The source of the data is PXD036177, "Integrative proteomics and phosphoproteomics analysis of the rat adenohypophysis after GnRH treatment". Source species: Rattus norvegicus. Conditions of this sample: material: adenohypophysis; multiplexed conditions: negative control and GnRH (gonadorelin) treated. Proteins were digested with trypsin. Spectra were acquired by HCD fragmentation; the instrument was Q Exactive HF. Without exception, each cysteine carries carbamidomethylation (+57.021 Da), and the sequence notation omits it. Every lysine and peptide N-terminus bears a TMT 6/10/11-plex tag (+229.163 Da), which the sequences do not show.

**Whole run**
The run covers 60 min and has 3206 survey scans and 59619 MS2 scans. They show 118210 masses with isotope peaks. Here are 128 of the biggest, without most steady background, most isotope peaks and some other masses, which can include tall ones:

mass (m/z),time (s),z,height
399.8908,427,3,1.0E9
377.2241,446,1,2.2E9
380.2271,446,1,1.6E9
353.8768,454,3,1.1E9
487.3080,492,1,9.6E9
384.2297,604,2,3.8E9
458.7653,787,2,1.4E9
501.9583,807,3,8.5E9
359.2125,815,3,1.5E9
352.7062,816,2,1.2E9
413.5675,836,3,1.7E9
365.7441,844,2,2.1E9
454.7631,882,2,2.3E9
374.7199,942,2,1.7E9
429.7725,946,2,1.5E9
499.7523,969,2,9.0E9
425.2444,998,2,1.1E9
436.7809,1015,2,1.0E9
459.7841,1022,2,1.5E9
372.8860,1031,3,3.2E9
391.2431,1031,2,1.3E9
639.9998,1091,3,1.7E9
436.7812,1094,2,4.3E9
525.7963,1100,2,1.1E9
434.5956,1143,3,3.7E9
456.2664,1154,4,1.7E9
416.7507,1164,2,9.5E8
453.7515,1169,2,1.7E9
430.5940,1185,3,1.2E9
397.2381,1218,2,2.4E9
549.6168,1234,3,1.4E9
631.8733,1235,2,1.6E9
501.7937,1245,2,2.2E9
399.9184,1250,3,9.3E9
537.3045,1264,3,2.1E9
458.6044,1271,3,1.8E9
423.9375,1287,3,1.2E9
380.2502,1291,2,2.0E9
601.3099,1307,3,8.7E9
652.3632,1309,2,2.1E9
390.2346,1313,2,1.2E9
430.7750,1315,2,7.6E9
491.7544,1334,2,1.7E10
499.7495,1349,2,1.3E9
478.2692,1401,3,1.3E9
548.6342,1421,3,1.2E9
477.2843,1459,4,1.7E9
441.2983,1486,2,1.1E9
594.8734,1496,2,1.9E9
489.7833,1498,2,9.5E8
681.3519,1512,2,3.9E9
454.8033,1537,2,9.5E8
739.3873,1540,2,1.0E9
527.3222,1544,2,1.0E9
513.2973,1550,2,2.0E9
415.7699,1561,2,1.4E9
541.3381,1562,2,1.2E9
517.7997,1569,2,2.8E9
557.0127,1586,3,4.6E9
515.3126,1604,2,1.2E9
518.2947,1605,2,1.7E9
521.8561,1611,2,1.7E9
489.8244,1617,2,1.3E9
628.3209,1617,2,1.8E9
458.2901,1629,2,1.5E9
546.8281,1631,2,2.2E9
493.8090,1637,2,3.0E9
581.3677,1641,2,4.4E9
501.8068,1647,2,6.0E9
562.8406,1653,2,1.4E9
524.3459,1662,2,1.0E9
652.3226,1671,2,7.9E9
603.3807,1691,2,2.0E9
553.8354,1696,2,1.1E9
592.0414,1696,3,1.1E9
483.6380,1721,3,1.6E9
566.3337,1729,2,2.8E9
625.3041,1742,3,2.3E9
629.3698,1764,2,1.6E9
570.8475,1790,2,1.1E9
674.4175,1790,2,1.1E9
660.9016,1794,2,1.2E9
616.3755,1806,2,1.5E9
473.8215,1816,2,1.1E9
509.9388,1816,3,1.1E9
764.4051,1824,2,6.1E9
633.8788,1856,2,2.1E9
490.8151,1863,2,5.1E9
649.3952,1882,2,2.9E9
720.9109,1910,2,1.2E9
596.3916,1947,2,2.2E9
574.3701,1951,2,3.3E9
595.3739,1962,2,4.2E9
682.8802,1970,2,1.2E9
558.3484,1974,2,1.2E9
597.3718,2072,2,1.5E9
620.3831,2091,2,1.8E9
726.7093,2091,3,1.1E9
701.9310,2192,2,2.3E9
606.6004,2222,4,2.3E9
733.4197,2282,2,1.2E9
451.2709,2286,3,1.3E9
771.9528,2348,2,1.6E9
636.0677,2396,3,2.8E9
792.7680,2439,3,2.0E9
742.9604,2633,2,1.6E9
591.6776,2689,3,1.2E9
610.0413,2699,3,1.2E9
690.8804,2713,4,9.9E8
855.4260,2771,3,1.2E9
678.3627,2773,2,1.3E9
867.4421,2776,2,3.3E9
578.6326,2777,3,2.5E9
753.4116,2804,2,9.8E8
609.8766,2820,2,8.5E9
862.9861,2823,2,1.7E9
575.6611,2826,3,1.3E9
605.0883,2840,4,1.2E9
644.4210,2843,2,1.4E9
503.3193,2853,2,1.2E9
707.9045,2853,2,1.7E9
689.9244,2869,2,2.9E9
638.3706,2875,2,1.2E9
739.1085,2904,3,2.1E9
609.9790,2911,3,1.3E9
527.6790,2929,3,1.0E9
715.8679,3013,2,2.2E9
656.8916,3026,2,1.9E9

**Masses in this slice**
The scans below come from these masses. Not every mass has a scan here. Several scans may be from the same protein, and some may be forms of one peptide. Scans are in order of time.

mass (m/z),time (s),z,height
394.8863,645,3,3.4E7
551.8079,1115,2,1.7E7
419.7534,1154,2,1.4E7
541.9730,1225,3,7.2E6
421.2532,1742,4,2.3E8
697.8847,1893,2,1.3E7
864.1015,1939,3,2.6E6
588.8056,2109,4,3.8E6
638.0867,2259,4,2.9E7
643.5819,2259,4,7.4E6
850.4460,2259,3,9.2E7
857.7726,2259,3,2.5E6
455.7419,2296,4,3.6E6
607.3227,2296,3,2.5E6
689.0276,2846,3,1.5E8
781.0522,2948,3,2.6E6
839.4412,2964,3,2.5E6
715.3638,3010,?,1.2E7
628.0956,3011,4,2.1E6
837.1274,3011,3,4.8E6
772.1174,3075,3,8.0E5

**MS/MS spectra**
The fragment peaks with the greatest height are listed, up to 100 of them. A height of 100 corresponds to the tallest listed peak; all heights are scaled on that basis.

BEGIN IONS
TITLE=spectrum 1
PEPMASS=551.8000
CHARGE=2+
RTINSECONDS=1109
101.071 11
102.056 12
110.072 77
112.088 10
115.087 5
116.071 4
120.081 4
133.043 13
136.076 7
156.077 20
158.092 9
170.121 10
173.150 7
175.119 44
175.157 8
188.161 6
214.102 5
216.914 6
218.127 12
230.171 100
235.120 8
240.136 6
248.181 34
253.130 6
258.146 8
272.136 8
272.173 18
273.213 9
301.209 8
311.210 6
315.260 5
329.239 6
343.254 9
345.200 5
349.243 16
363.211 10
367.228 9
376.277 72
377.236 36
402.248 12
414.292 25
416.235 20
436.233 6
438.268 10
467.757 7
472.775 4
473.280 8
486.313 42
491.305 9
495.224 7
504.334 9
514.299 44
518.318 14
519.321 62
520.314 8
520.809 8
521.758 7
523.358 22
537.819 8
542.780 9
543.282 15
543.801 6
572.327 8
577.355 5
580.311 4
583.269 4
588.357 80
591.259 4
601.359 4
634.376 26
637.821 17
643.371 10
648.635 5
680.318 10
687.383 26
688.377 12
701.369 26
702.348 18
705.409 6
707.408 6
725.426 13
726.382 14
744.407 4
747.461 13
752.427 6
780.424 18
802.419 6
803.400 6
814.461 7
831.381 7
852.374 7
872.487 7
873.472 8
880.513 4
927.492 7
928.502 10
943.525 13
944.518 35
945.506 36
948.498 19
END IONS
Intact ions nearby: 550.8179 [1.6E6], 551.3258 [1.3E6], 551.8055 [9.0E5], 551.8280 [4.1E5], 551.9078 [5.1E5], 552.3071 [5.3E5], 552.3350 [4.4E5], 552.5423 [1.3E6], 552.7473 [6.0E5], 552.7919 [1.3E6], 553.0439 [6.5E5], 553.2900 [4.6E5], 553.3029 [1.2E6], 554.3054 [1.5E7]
Candidate: not identified

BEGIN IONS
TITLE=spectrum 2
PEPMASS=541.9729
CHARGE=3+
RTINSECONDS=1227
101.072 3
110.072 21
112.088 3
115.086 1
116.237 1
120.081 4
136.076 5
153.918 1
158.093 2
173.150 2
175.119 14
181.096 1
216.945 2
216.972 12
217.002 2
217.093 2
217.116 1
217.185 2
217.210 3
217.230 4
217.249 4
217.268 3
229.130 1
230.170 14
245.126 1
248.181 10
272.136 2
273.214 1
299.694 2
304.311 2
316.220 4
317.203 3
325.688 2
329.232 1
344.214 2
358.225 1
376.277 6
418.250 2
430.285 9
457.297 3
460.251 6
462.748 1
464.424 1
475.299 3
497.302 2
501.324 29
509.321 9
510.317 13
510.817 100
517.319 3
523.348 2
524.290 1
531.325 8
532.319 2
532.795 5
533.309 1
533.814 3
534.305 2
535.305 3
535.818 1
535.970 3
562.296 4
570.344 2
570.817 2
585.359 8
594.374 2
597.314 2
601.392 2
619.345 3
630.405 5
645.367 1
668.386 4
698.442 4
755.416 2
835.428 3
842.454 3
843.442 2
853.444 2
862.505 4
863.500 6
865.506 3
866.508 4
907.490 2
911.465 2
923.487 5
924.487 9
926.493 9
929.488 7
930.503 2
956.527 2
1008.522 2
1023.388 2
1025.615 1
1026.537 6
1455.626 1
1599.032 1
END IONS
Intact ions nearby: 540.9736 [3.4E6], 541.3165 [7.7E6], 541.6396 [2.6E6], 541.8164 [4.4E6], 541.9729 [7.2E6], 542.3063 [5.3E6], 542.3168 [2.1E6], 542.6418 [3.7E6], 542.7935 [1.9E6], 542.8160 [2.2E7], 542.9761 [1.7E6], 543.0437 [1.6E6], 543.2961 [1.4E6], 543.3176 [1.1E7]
Candidate: SLAPPSSSHTAIAR 0.99
Protein: Nuclear receptor co-repressor 2 (Ncor2, A0A0G2JU91)
Peak labels: 501.324 = b3; 110.072 = Imm-H; 230.170 = whole tag; 175.119 = y1; 430.285 = b2; 531.325 = y5; 929.488 = y9; 1026.537 = y10; 668.386 = y6; 562.296 = y11++; 535.970 = prec-H2O+++; 112.088 = Imm-R-NH3; 842.454 = y8; 317.203 = b1; 956.527 = b8; 158.093 = y1-NH3; 1008.522 = y10-H2O; 755.416 = y7; 911.465 = y9-H2O; 325.688 = y6-H2O++; 229.130 = y2-NH3

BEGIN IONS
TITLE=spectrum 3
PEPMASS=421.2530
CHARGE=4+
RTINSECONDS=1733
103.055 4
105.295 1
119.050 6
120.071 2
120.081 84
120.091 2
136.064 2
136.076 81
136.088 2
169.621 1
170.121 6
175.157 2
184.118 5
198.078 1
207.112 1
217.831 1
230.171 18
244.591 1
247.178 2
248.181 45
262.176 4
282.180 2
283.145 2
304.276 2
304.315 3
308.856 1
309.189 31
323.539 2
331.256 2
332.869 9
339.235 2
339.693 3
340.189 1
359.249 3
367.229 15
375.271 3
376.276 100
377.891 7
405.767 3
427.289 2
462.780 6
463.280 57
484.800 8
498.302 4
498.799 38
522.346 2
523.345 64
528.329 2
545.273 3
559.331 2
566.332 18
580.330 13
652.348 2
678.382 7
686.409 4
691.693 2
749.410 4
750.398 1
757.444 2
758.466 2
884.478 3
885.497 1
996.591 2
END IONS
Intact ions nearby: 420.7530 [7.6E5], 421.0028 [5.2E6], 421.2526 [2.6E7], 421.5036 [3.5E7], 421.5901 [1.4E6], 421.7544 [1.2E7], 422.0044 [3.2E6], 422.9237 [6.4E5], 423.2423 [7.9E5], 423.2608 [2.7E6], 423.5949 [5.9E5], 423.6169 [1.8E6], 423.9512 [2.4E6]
Candidate: none found

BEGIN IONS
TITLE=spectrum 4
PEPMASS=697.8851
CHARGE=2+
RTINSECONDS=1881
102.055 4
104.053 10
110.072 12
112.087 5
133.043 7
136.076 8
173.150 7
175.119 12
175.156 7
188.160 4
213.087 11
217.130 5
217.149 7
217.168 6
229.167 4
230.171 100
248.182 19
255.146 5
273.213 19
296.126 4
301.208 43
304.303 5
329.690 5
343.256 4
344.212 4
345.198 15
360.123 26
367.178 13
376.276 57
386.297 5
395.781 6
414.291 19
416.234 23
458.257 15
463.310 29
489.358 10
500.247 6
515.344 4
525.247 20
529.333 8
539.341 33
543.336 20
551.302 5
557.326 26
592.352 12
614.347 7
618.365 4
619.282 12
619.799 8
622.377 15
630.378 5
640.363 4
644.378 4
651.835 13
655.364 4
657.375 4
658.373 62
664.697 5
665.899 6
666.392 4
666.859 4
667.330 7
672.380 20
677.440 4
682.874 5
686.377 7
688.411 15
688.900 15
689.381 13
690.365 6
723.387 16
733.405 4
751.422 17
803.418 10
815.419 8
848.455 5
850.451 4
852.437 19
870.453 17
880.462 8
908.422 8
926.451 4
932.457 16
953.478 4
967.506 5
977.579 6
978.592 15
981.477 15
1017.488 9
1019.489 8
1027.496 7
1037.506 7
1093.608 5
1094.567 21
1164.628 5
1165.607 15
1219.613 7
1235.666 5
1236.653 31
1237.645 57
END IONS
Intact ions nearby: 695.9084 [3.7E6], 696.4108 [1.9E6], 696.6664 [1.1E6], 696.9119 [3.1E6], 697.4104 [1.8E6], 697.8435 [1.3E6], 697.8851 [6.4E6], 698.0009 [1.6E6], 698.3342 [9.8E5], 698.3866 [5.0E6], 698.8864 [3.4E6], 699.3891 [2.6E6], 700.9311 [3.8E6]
Candidate: ALEEMESK 0.99
Protein: E3 ubiquitin-protein ligase RNF14 (Rnf14, A6J3G1)
Peak labels: 230.171 = whole tag; 376.276 = y1; 301.208 = b1; 463.310 = y2; 1094.567 = y7; 672.380 = b4; 543.336 = b3; 273.213 = a1; 414.291 = b2; 852.437 = y5; 932.457 = b6; 723.387 = y4; 981.477 = y6; 689.381 = prec-NH3++; 592.352 = y3; 803.418 = b5; 104.053 = Imm-M; 1019.489 = b7; 386.297 = a2; 644.378 = a4; 102.055 = Imm-E; 515.344 = a3
Probable second peptide in the scan: NNVTPDM[Oxidation]MEEM[Oxidation]YK (3+, m/z 698.00): 458.257 = b2; 539.341 = y2; 557.326 = b3; 658.373 = b4; 686.377 = y3; 815.419 = y4; 870.453 = b6; 1017.488 = b7

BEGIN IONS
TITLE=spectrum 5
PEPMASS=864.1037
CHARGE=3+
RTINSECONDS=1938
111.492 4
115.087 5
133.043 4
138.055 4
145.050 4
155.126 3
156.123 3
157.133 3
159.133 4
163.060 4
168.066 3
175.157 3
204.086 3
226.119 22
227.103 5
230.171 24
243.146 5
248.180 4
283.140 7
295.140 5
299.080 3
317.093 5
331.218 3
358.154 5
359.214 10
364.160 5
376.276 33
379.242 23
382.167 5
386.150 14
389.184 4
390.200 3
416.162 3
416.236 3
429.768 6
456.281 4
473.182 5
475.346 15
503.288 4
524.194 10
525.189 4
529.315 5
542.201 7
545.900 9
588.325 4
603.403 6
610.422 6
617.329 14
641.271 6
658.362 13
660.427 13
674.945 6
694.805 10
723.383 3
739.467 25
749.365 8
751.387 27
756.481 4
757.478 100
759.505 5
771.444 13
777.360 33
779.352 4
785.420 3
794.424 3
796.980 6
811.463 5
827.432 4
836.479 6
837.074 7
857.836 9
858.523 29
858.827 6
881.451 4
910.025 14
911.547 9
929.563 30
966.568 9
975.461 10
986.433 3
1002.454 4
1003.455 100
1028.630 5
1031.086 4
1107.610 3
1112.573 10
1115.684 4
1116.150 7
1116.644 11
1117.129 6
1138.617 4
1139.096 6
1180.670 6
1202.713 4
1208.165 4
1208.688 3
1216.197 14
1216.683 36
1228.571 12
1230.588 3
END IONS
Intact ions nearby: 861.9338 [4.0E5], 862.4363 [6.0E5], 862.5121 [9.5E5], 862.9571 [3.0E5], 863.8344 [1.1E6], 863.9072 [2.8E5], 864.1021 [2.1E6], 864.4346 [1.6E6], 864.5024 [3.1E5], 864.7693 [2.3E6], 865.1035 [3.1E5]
Candidate: CLNCPEPQCSSVATPGQVK 0.99
Protein: E3 ubiquitin-protein ligase RNF14 (Rnf14, A6J3G1)
Peak labels: 1003.455 = b6; 757.478 = y5; 777.360 = b4; 376.276 = y1; 929.563 = y7; 858.523 = y6; 230.171 = whole tag; 379.242 = y5++; 226.119 = internal PQ; 475.346 = y2; 617.329 = b3; 386.150 = internal PQC; 660.427 = y4; 1228.571 = b8; 975.461 = a6; 911.547 = y7-H2O; 749.365 = a4; 283.140 = internal PGQ; 603.403 = y3; 429.768 = y6++; 473.182 = internal PQCS; 227.103 = internal PE; 1028.630 = y8; 503.288 = b2; 456.281 = y7-H2O++; 133.043 = Imm-C(cam); 986.433 = b6-NH3; 390.200 = b1; 785.420 = y13-H2O++; 794.424 = y13++
Probable second peptide in the scan: EGLELPEDEEEKKK (3+, m/z 863.83): 416.236 = b2; 529.315 = b3; 658.362 = b4; 771.444 = b5; 1112.573 = b8

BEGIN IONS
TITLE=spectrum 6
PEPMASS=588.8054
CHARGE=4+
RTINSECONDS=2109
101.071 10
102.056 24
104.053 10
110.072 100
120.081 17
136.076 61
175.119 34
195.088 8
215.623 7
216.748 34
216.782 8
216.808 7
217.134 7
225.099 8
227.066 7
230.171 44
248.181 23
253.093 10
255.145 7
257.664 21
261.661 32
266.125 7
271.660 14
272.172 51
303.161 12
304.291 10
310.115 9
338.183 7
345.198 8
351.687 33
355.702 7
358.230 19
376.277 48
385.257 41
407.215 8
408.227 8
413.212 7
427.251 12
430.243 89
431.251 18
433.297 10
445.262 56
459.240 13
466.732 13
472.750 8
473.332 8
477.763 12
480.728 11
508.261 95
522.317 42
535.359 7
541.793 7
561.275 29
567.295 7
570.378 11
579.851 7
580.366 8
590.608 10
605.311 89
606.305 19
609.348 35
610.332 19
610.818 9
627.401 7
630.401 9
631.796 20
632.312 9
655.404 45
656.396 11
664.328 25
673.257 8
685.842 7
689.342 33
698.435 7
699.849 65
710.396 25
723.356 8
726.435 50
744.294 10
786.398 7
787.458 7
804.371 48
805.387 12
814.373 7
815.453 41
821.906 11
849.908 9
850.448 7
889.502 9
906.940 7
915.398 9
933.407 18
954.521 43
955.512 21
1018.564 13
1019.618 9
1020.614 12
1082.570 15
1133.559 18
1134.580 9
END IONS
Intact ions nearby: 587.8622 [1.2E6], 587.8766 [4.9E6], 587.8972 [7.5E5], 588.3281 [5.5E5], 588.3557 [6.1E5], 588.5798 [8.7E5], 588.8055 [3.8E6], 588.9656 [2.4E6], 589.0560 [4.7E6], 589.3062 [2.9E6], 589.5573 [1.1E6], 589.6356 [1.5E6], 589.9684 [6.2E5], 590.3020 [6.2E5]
Candidate: QSPLAYEDHGAPFTSHLPR 0.99
Protein: Nuclear receptor co-repressor 2 (Ncor2, A0A0G2JU91)
Peak labels: 110.072 = Imm-H; 699.849 = b11++; 136.076 = Imm-Y; 445.262 = b2; 272.172 = y2; 726.435 = b5; 655.404 = b4; 230.171 = whole tag; 954.521 = y8; 522.317 = y4; 385.257 = y3; 609.348 = y5; 175.119 = y1; 261.661 = y4++; 710.396 = y6; 664.328 = b10++; 102.056 = Imm-E; 358.230 = b1; 1133.559 = b8; 120.081 = Imm-F; 1082.570 = y10; 477.763 = y8++; 427.251 = b2-H2O; 821.906 = b13++; 253.093 = internal DH; 101.071 = Imm-Q; 889.502 = b6; 310.115 = internal DHG; 407.215 = y11+++; 195.088 = internal HG; 225.099 = internal SH; 723.356 = y13-H2O++; 541.793 = y10++; 355.702 = y6++; 906.940 = b15-H2O++; 338.183 = internal SHL; 255.145 = y2-NH3; 627.401 = a4; 266.125 = internal HGA

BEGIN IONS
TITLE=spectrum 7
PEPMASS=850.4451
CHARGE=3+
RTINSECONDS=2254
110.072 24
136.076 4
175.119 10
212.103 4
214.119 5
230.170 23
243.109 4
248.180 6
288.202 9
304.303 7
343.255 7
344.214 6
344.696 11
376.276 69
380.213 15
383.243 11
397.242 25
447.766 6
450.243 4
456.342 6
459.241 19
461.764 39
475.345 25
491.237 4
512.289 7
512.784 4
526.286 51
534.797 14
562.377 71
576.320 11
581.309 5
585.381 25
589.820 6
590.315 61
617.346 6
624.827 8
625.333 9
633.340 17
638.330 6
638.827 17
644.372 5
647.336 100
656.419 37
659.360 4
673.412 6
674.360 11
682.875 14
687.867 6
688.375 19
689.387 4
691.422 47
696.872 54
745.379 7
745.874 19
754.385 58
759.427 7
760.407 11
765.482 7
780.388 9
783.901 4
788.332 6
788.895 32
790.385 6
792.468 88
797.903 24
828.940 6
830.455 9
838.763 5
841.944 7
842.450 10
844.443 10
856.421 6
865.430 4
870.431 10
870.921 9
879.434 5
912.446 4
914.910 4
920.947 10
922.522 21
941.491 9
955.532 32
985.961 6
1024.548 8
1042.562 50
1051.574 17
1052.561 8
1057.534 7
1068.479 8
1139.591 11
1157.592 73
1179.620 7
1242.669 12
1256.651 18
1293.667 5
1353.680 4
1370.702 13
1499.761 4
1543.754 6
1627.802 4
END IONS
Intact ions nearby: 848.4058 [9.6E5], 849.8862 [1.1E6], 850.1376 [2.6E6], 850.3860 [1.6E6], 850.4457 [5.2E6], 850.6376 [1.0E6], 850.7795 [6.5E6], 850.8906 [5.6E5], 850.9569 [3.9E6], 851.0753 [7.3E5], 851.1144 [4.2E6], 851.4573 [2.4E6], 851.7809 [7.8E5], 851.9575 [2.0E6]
Candidate: LLEAHEEQNVDSYTESVK 0.99
Protein: Alpha-soluble NSF attachment protein (Napa, P54921)
Peak labels: 647.336 = b9++; 792.468 = y5; 1157.592 = y8; 562.377 = y3; 376.276 = y1; 590.315 = b8++; 754.385 = b11++; 696.872 = b10++; 526.286 = b7++; 1042.562 = y7; 691.422 = y4; 461.764 = b6++; 656.419 = b4; 788.895 = b12-H2O++; 955.532 = y6; 397.242 = b5++; 585.381 = b3; 475.345 = y2; 797.903 = b12++; 110.072 = Imm-H; 230.170 = whole tag; 922.522 = b6; 745.874 = b11-NH3++; 1256.651 = y9; 638.827 = b9-NH3++; 1370.702 = y10; 870.431 = b13-H2O++; 920.947 = b14-H2O++; 844.443 = prec-H2O+++; 870.921 = b13-NH3++; 1024.548 = y7-H2O; 343.255 = b1; 745.379 = b11-H2O++; 1179.620 = b8; 638.330 = b9-H2O++; 985.961 = b15-NH3++; 673.412 = y4-H2O; 456.342 = b2; 687.867 = b10-H2O++; 214.119 = internal NV; 1293.667 = b9; 879.434 = b13++; 581.309 = b8-H2O++; 243.109 = internal QN; 1627.802 = y12; 512.784 = y7-H2O++; 1353.680 = y10-NH3; 136.076 = Imm-Y
Probable second peptide in the scan: NDTVTPAELNELR (2+, m/z 850.96): 175.119 = y1; 288.202 = y2; 459.241 = b2; 644.372 = y5; 659.360 = b4; 760.407 = b5; 1057.534 = b8; 1242.669 = y11

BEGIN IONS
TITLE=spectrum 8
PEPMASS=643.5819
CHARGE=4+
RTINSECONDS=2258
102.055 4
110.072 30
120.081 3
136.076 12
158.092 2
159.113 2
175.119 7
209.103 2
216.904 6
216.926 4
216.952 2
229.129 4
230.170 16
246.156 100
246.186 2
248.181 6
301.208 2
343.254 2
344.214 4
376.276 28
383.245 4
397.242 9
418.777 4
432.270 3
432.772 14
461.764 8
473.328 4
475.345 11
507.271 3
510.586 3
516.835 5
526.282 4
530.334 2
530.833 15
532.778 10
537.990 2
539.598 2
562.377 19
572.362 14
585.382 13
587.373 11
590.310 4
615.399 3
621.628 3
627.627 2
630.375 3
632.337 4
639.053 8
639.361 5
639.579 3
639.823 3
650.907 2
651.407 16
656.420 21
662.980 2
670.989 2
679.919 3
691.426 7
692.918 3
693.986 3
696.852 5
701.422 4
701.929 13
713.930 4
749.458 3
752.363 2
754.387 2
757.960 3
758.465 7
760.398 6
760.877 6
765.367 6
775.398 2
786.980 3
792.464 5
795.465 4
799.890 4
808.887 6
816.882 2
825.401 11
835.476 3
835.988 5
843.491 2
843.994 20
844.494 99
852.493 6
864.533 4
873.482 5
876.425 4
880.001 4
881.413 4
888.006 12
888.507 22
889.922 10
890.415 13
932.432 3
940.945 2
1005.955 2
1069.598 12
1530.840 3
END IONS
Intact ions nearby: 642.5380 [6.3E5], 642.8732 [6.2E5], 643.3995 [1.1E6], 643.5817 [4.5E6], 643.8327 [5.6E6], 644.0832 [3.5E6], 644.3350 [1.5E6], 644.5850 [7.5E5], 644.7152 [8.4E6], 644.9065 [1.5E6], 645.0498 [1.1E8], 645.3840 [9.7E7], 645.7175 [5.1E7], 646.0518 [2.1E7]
Relative to scan 7, this peptide measures about 21.99 Da heavier. The peaks in common include scan 7's b6++, b7++, b8++, y1, y2, y3, y4 and y5. Shifted by that mass, divided by the ion's charge: that scan's b11++ to 765.367, b12++ to 808.887, b13++ to 890.415.
Candidate: LLEAHEEQNVDSYTESVK, carrying a sodium ion in place of a proton (+21.982 Da) at an undetermined site 0.90
Protein: Alpha-soluble NSF attachment protein (Napa, P54921)
Peak labels: 110.072 = Imm-H; 376.276 = y1; 656.420 = b4; 562.377 = y3; 230.170 = whole tag; 585.382 = b3; 890.415 = b13++; 136.076 = Imm-Y; 825.401 = y12++; 475.345 = y2; 889.922 = y13++; 397.242 = b5++; 461.764 = b6++; 691.426 = y4; 808.887 = b12++; 765.367 = b11++; 760.877 = y11++; 696.852 = y10++; 792.464 = y5; 102.055 = Imm-E; 526.282 = b7++; 881.413 = b13-H2O++; 590.310 = b8++; 799.890 = b12-H2O++; 639.823 = y9++; 932.432 = b14-NH3++; 343.254 = b1; 752.363 = y11-NH3++; 816.882 = y12-NH3++; 940.945 = b14++; 662.980 = y15+++

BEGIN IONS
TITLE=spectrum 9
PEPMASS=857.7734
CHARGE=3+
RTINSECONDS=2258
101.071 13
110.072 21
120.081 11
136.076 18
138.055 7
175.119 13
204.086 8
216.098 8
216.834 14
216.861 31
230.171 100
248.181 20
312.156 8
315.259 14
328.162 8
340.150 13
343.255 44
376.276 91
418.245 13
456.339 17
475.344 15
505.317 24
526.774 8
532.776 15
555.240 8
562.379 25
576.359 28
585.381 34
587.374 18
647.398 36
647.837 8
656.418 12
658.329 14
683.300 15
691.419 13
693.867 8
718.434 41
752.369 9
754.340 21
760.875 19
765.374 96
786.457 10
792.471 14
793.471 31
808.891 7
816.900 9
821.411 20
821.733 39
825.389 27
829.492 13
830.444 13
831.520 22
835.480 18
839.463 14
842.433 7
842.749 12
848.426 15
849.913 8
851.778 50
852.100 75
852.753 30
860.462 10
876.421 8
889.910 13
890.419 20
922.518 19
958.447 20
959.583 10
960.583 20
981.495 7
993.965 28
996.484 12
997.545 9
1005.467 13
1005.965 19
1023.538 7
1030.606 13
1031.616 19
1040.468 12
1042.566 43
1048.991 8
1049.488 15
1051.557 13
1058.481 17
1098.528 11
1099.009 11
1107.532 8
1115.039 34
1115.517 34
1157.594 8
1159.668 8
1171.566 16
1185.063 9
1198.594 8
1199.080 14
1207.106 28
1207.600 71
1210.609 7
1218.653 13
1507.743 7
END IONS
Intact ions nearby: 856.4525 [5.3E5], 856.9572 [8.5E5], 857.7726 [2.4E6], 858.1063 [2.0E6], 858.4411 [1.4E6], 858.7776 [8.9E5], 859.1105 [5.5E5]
Same neutral mass and time as scan 8, whose b13++, y2, y3, y4, y5, y11++, y12++ and y13++ recur. So this is probably the same peptide, though this scan can't settle it alone.
Candidate: unknown

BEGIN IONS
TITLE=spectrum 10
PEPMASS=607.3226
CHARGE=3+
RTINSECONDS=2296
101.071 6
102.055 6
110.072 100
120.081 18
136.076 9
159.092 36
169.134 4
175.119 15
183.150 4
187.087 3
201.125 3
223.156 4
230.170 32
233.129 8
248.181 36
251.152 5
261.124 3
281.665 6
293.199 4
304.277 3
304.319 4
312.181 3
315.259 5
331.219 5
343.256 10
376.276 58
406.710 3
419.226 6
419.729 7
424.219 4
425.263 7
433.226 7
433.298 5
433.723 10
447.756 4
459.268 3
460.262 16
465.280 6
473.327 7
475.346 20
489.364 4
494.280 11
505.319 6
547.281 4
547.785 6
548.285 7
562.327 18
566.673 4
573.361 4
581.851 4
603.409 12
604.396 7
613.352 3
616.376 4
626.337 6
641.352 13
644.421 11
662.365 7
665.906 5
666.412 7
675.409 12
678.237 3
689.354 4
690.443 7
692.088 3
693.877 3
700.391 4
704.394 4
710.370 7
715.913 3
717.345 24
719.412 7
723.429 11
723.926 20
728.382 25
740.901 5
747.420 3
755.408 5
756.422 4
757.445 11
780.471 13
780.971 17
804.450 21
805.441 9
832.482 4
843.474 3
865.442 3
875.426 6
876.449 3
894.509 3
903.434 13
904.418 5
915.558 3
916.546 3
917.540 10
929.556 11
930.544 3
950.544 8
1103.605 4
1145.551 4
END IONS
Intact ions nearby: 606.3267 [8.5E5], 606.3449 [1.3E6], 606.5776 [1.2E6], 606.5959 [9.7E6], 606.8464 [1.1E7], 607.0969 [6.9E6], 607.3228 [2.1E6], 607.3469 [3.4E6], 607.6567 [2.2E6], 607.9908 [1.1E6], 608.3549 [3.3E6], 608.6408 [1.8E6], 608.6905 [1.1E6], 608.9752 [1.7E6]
Candidate: ETPCWIEIHLHR 0.95
Protein: Mothers against decapentaplegic homolog 4 (Smad4, O70437)
Peak labels: 110.072 = Imm-H; 159.092 = Imm-W; 230.170 = whole tag; 717.345 = b4; 804.450 = y6; 562.327 = y4; 460.262 = b2; 175.119 = y1; 903.434 = b5; 675.409 = y5; 917.540 = y7; 425.263 = y3; 875.426 = a5; 102.055 = Imm-E; 281.665 = y4++; 331.219 = a1; 1145.551 = b7; 689.354 = b9-H2O++; 1103.605 = y8; 312.181 = y2; 459.268 = y7++

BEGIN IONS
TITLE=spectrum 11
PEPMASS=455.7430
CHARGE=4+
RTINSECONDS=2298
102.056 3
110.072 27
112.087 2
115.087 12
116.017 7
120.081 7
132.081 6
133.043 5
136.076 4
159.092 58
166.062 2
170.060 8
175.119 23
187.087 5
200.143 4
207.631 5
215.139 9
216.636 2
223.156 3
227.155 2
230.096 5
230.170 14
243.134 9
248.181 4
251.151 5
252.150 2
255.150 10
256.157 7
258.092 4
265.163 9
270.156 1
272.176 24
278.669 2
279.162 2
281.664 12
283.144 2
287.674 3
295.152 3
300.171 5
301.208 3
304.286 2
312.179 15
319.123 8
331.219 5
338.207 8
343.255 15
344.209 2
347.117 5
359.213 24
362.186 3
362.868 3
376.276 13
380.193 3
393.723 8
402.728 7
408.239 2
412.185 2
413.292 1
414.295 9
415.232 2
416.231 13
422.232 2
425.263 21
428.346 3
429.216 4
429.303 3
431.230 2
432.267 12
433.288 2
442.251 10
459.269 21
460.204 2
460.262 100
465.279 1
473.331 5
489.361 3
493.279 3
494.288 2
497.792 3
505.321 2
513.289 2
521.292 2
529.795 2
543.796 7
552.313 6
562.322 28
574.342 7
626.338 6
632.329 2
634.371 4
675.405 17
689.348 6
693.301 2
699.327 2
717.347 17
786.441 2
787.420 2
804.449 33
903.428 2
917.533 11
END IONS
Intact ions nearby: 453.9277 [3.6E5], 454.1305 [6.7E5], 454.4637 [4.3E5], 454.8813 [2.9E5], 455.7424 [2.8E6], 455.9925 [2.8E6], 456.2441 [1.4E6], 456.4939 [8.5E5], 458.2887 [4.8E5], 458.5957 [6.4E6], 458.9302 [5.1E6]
Same neutral mass as scan 10, at another charge and at about the same time. Recurring here: scan 10's y2, y3, y4, y4++, y5, y6, y7 and y7++.
Candidate: ETPCWIEIHLHR 0.99
Protein: Mothers against decapentaplegic homolog 4 (Smad4, O70437)
Peak labels: 460.262 = b2; 159.092 = Imm-W; 804.449 = y6; 562.322 = y4; 110.072 = Imm-H; 359.213 = b1; 272.176 = internal WI-CO; 175.119 = y1; 425.263 = y3; 459.269 = y7++; 717.347 = b4; 675.405 = y5; 312.179 = y2; 230.170 = whole tag; 432.267 = a2; 281.664 = y4++; 917.533 = y7; 442.251 = b2-H2O; 243.134 = internal IE; 215.139 = internal IE-CO; 319.123 = internal CW-CO; 393.723 = y6-H2O++; 338.207 = y5++; 402.728 = y6++; 543.796 = y8-NH3++; 552.313 = y8++; 689.348 = b9-H2O++; 300.171 = internal WI; 251.151 = internal IH; 230.096 = internal PC-CO; 133.043 = Imm-C(cam); 347.117 = internal CW; 331.219 = a1; 429.216 = internal WIE; 258.092 = internal PC; 493.279 = internal IEIH; 102.056 = Imm-E; 223.156 = internal IH-CO; 380.193 = internal EIH; 362.186 = internal EIH-H2O; 295.152 = y2-NH3; 632.329 = y9++; 787.420 = y6-NH3; 460.204 = internal CWI; 903.428 = b5; 786.441 = y6-H2O; 408.239 = y3-NH3; 112.087 = Imm-R-NH3

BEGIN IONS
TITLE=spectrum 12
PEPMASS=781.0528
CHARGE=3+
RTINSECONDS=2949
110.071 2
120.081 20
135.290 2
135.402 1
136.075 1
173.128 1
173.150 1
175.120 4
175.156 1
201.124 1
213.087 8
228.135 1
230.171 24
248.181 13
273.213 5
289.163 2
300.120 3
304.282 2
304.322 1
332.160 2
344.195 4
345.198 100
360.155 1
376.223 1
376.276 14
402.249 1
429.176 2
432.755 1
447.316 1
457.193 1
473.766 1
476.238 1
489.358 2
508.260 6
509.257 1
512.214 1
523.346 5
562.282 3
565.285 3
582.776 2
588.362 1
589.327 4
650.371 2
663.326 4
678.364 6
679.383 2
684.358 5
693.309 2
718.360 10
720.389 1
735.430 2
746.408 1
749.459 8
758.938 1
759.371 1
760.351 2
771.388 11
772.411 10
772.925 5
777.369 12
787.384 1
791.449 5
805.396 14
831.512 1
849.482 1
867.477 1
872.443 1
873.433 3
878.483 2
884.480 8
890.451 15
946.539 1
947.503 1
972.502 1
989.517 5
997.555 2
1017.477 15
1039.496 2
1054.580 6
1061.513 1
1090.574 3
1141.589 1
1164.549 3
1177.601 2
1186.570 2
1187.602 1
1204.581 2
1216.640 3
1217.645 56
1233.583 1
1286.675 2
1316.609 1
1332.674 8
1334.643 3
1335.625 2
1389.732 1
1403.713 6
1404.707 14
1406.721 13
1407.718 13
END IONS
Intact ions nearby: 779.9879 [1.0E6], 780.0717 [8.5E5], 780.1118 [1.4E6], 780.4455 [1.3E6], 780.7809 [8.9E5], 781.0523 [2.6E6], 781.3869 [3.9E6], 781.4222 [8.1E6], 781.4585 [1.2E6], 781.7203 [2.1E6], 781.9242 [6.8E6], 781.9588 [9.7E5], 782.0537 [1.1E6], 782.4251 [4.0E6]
Candidate: DMLESPDFSTVLNTCLNR 0.99
Protein: Peroxisomal biogenesis factor 3 (Pex3, Q9JJK4)
Peak labels: 345.198 = b1; 230.171 = whole tag; 120.081 = Imm-F; 890.451 = y7; 1017.477 = b7; 805.396 = b5; 777.369 = y6; 718.360 = b4; 213.087 = internal PD; 989.517 = y8; 589.327 = b3; 663.326 = y5; 175.120 = y1; 562.282 = y4; 873.433 = y7-NH3; 1090.574 = y9; 300.120 = internal SPD; 1164.549 = b8; 289.163 = y2; 760.351 = y6-NH3; 1177.601 = y10; 476.238 = b2; 360.155 = internal PDF; 787.384 = b5-H2O; 1233.583 = b9-H2O; 972.502 = y8-NH3; 872.443 = y7-H2O; 201.124 = internal TV; 173.128 = internal TV-CO; 402.249 = y3; 228.135 = internal LN

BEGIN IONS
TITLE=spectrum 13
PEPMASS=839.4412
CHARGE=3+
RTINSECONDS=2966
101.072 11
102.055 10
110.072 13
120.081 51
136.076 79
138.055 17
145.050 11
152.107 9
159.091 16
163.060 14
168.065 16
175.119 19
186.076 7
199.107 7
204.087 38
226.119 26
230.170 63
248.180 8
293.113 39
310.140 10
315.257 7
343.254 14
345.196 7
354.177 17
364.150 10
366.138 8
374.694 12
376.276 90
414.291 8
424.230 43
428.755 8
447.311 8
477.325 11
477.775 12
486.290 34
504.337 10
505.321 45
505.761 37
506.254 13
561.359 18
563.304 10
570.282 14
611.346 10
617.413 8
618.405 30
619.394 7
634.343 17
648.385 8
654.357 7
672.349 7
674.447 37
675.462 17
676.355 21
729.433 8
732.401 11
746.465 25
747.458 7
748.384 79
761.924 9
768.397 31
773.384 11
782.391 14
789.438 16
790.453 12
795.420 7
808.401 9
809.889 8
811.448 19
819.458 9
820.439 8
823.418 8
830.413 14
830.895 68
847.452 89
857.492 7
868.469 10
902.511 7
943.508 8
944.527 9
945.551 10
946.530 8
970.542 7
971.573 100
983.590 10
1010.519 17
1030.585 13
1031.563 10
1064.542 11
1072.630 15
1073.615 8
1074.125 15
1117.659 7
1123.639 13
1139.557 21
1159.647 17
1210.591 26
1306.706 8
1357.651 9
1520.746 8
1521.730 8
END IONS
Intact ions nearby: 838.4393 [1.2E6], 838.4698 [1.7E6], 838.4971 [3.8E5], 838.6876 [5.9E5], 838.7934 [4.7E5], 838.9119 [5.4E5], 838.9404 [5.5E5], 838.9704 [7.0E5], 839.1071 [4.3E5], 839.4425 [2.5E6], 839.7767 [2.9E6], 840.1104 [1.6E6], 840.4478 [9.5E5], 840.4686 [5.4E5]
Candidate: DFAANVYEAFSTPQQLEK 0.99
Protein: Peroxisomal biogenesis factor 3 (Pex3, Q9JJK4)
Peak labels: 971.573 = y6; 376.276 = y1; 847.452 = b6; 748.384 = b5; 136.076 = Imm-Y; 230.170 = whole tag; 120.081 = Imm-F; 505.321 = y2; 293.113 = internal YE; 486.290 = y6++; 618.405 = y3; 1210.591 = b9; 226.119 = internal PQ; 746.465 = y4; 1139.557 = b8; 1010.519 = b7; 1159.647 = y8; 634.343 = b4; 354.177 = internal PQQ; 1072.630 = y7; 830.413 = b6-NH3; 477.775 = y6-NH3++; 101.072 = Imm-Q; 563.304 = b3; 102.055 = Imm-E; 364.150 = internal YEA; 819.458 = a6; 1357.651 = b10; 729.433 = y4-NH3; 428.755 = y5-H2O++; 1306.706 = y9; 345.196 = b1; 199.107 = internal TP; 857.492 = y5-NH3

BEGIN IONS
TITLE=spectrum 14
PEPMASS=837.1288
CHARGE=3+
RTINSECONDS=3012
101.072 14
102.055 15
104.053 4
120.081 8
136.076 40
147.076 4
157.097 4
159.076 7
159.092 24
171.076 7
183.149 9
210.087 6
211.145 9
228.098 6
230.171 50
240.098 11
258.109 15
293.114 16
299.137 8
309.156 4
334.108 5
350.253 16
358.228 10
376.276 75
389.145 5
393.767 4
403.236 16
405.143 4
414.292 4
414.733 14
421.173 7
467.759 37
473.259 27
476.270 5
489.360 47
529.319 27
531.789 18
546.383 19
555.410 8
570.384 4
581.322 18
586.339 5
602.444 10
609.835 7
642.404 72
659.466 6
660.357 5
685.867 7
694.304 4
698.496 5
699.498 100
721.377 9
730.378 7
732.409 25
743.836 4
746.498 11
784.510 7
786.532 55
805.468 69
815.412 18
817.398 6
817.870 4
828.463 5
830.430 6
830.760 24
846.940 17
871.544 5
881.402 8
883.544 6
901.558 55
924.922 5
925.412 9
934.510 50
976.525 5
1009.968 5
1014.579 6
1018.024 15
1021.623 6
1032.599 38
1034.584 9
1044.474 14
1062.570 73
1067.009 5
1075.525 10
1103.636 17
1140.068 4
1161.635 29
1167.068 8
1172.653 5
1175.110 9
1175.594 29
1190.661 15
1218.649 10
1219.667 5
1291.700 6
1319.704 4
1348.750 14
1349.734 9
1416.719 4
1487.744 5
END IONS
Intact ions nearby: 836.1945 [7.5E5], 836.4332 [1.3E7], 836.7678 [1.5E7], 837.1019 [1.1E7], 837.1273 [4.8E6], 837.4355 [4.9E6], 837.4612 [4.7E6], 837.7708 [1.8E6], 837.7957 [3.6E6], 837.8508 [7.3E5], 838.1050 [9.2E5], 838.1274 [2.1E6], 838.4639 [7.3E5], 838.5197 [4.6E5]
Candidate: AIDIYEQVGTSAMDSPLLK 0.99
Protein: Alpha-soluble NSF attachment protein (Napa, P54921)
Peak labels: 699.498 = y4; 376.276 = y1; 1062.570 = b7; 642.404 = b4; 805.468 = b5; 786.532 = y5; 901.558 = y6; 230.171 = whole tag; 934.510 = b6; 489.360 = y2; 136.076 = Imm-Y; 1032.599 = y7; 1161.635 = b8; 529.319 = b3; 1103.636 = y8; 293.114 = internal YE; 350.253 = y4++; 258.109 = internal EQ; 102.055 = Imm-E; 1190.661 = y9; 101.072 = Imm-Q; 240.098 = internal EQ-H2O; 602.444 = y3; 1218.649 = b9; 183.149 = internal PL-CO; 211.145 = internal PL; 159.076 = internal GT; 421.173 = internal YEQ; 883.544 = y6-H2O; 1014.579 = y7-H2O; 334.108 = internal MDS; 1172.653 = y9-H2O; 157.097 = internal VG; 104.053 = Imm-M; 405.143 = internal SAMD; 1319.704 = b10; 414.292 = b2; 393.767 = y5++

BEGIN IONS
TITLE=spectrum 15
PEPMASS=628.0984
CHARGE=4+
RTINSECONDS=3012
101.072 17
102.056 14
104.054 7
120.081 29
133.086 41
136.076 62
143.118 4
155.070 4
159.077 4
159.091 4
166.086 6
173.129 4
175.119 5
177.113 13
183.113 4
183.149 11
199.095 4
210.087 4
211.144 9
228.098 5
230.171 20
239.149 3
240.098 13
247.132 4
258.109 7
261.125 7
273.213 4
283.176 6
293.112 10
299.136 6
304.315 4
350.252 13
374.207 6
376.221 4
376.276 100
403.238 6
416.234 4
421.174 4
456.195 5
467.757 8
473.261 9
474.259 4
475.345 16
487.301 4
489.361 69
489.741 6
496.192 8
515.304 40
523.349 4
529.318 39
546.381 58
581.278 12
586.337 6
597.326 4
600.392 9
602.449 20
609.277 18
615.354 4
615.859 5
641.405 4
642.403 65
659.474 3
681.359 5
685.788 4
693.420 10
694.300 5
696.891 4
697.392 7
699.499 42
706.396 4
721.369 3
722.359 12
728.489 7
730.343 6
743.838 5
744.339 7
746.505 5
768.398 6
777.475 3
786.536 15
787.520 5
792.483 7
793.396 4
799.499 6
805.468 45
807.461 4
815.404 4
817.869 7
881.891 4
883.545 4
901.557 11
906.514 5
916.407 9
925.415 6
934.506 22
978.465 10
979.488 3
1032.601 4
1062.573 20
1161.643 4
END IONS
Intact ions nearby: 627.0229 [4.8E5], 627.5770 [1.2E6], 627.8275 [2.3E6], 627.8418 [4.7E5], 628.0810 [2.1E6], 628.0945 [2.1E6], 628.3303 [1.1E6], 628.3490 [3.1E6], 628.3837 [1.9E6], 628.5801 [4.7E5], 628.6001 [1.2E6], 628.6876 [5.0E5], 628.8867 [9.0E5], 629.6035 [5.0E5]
The same neutral mass as scan 14, at another charge and at about the same time. The peaks in common include that scan's y1, y2, y3, y4, y4++, y5, y6 and y7.
Candidate: AIDIYEQVGTSAMDSPLLK 0.99
Protein: Alpha-soluble NSF attachment protein (Napa, P54921)
Peak labels: 376.276 = y1; 489.361 = y2; 642.403 = b4; 136.076 = Imm-Y; 805.468 = b5; 699.499 = y4; 529.318 = b3; 934.506 = b6; 230.171 = whole tag; 1062.573 = b7; 602.449 = y3; 101.072 = Imm-Q; 786.536 = y5; 102.056 = Imm-E; 350.252 = y4++; 240.098 = internal EQ-H2O; 901.557 = y6; 183.149 = internal PL-CO; 293.112 = internal YE; 211.144 = internal PL; 104.054 = Imm-M; 258.109 = internal EQ; 906.514 = a6; 1161.643 = b8; 421.174 = internal YEQ; 1032.601 = y7; 159.077 = internal GT; 273.213 = a1; 883.545 = y6-H2O; 777.475 = a5

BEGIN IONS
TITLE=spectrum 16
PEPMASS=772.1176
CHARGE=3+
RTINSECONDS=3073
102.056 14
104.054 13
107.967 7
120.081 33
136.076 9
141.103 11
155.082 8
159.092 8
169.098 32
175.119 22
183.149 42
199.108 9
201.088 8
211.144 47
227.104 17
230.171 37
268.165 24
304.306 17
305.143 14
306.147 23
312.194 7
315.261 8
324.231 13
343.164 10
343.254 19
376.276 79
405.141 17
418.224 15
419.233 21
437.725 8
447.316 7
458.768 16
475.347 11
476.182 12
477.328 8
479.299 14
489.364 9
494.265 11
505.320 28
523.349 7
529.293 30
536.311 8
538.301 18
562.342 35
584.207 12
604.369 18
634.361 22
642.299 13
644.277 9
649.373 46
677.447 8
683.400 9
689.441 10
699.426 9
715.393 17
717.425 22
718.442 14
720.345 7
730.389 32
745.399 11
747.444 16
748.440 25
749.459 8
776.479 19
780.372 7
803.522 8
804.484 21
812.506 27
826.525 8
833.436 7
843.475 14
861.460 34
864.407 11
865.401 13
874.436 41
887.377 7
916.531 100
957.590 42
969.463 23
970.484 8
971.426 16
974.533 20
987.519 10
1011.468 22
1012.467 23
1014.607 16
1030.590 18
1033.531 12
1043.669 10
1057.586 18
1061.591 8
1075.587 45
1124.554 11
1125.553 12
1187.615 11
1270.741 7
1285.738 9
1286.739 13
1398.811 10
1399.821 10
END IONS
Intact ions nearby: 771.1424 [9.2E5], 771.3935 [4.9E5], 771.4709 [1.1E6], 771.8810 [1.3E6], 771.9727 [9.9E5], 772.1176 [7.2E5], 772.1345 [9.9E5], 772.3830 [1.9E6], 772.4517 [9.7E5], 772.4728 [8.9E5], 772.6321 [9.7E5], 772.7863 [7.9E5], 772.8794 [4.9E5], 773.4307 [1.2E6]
Candidate: IYPEEITPLLPAVSGEK 0.99
Protein: Ral GTPase-activating protein subunit alpha-2 (Ralgapa2, P86411)
Peak labels: 916.531 = y7; 376.276 = y1; 649.373 = y4; 1075.587 = b7; 230.171 = whole tag; 562.342 = y3; 861.460 = b5; 505.320 = y2; 748.440 = y5; 268.165 = internal PAV; 974.533 = b6; 343.254 = b1; 1057.586 = b7-H2O; 458.768 = y7++; 718.442 = y12-H2O++; 102.056 = Imm-E; 324.231 = internal PLL; 1286.739 = b9 13C; 1399.821 = b10 13C; 1398.811 = b10; 1285.738 = b9; 136.076 = Imm-Y; 315.261 = a1; 312.194 = internal ITP

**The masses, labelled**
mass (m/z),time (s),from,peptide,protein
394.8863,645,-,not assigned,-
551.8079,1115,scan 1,not assigned,-
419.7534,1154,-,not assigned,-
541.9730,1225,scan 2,SLAPPSSSHTAIAR,Ncor2
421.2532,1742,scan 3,not assigned,-
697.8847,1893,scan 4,ALEEMESK,Rnf14
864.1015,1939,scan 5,CLNCPEPQCSSVATPGQVK,Rnf14
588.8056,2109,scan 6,QSPLAYEDHGAPFTSHLPR,Ncor2
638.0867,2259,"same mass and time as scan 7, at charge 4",LLEAHEEQNVDSYTESVK,Napa
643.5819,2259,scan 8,LLEAHEEQNVDSYTESVK with a sodium ion in place of a proton (+21.982 Da); the site is not settled,Napa
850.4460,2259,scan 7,LLEAHEEQNVDSYTESVK,Napa
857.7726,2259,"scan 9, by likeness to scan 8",LLEAHEEQNVDSYTESVK with a sodium ion in place of a proton (+21.982 Da); the site is not settled,Napa
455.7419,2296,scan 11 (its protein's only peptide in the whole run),ETPCWIEIHLHR,Smad4 (rests on one peptide)
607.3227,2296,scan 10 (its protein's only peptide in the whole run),ETPCWIEIHLHR,Smad4 (rests on one peptide)
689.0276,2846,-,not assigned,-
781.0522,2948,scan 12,DMLESPDFSTVLNTCLNR,Pex3
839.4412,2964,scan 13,DFAANVYEAFSTPQQLEK,Pex3
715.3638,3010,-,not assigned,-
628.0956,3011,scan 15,AIDIYEQVGTSAMDSPLLK,Napa
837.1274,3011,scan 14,AIDIYEQVGTSAMDSPLLK,Napa
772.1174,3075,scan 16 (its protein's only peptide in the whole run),IYPEEITPLLPAVSGEK,Ralgapa2 (rests on one peptide)

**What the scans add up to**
- Scans 2 and 6: 2 peptides of Nuclear receptor co-repressor 2 (Ncor2, A0A0G2JU91). These scans cover residues 1548-1566 and 1975-1988 of its 2546 residues.
- Scans 4 and 5: 2 peptides of E3 ubiquitin-protein ligase RNF14 (Rnf14, A6J3G1). These scans cover residues 267-285 and 392-399 of its 479 residues.
- Scans 7, 8, 14 and 15: 2 peptides of Alpha-soluble NSF attachment protein (Napa, P54921). These scans cover residues 181-199 and 247-264 of its 295 residues.
- Scans 12 and 13: 2 peptides of Peroxisomal biogenesis factor 3 (Pex3, Q9JJK4). These scans cover residues 268-285 and 355-372 of its 372 residues.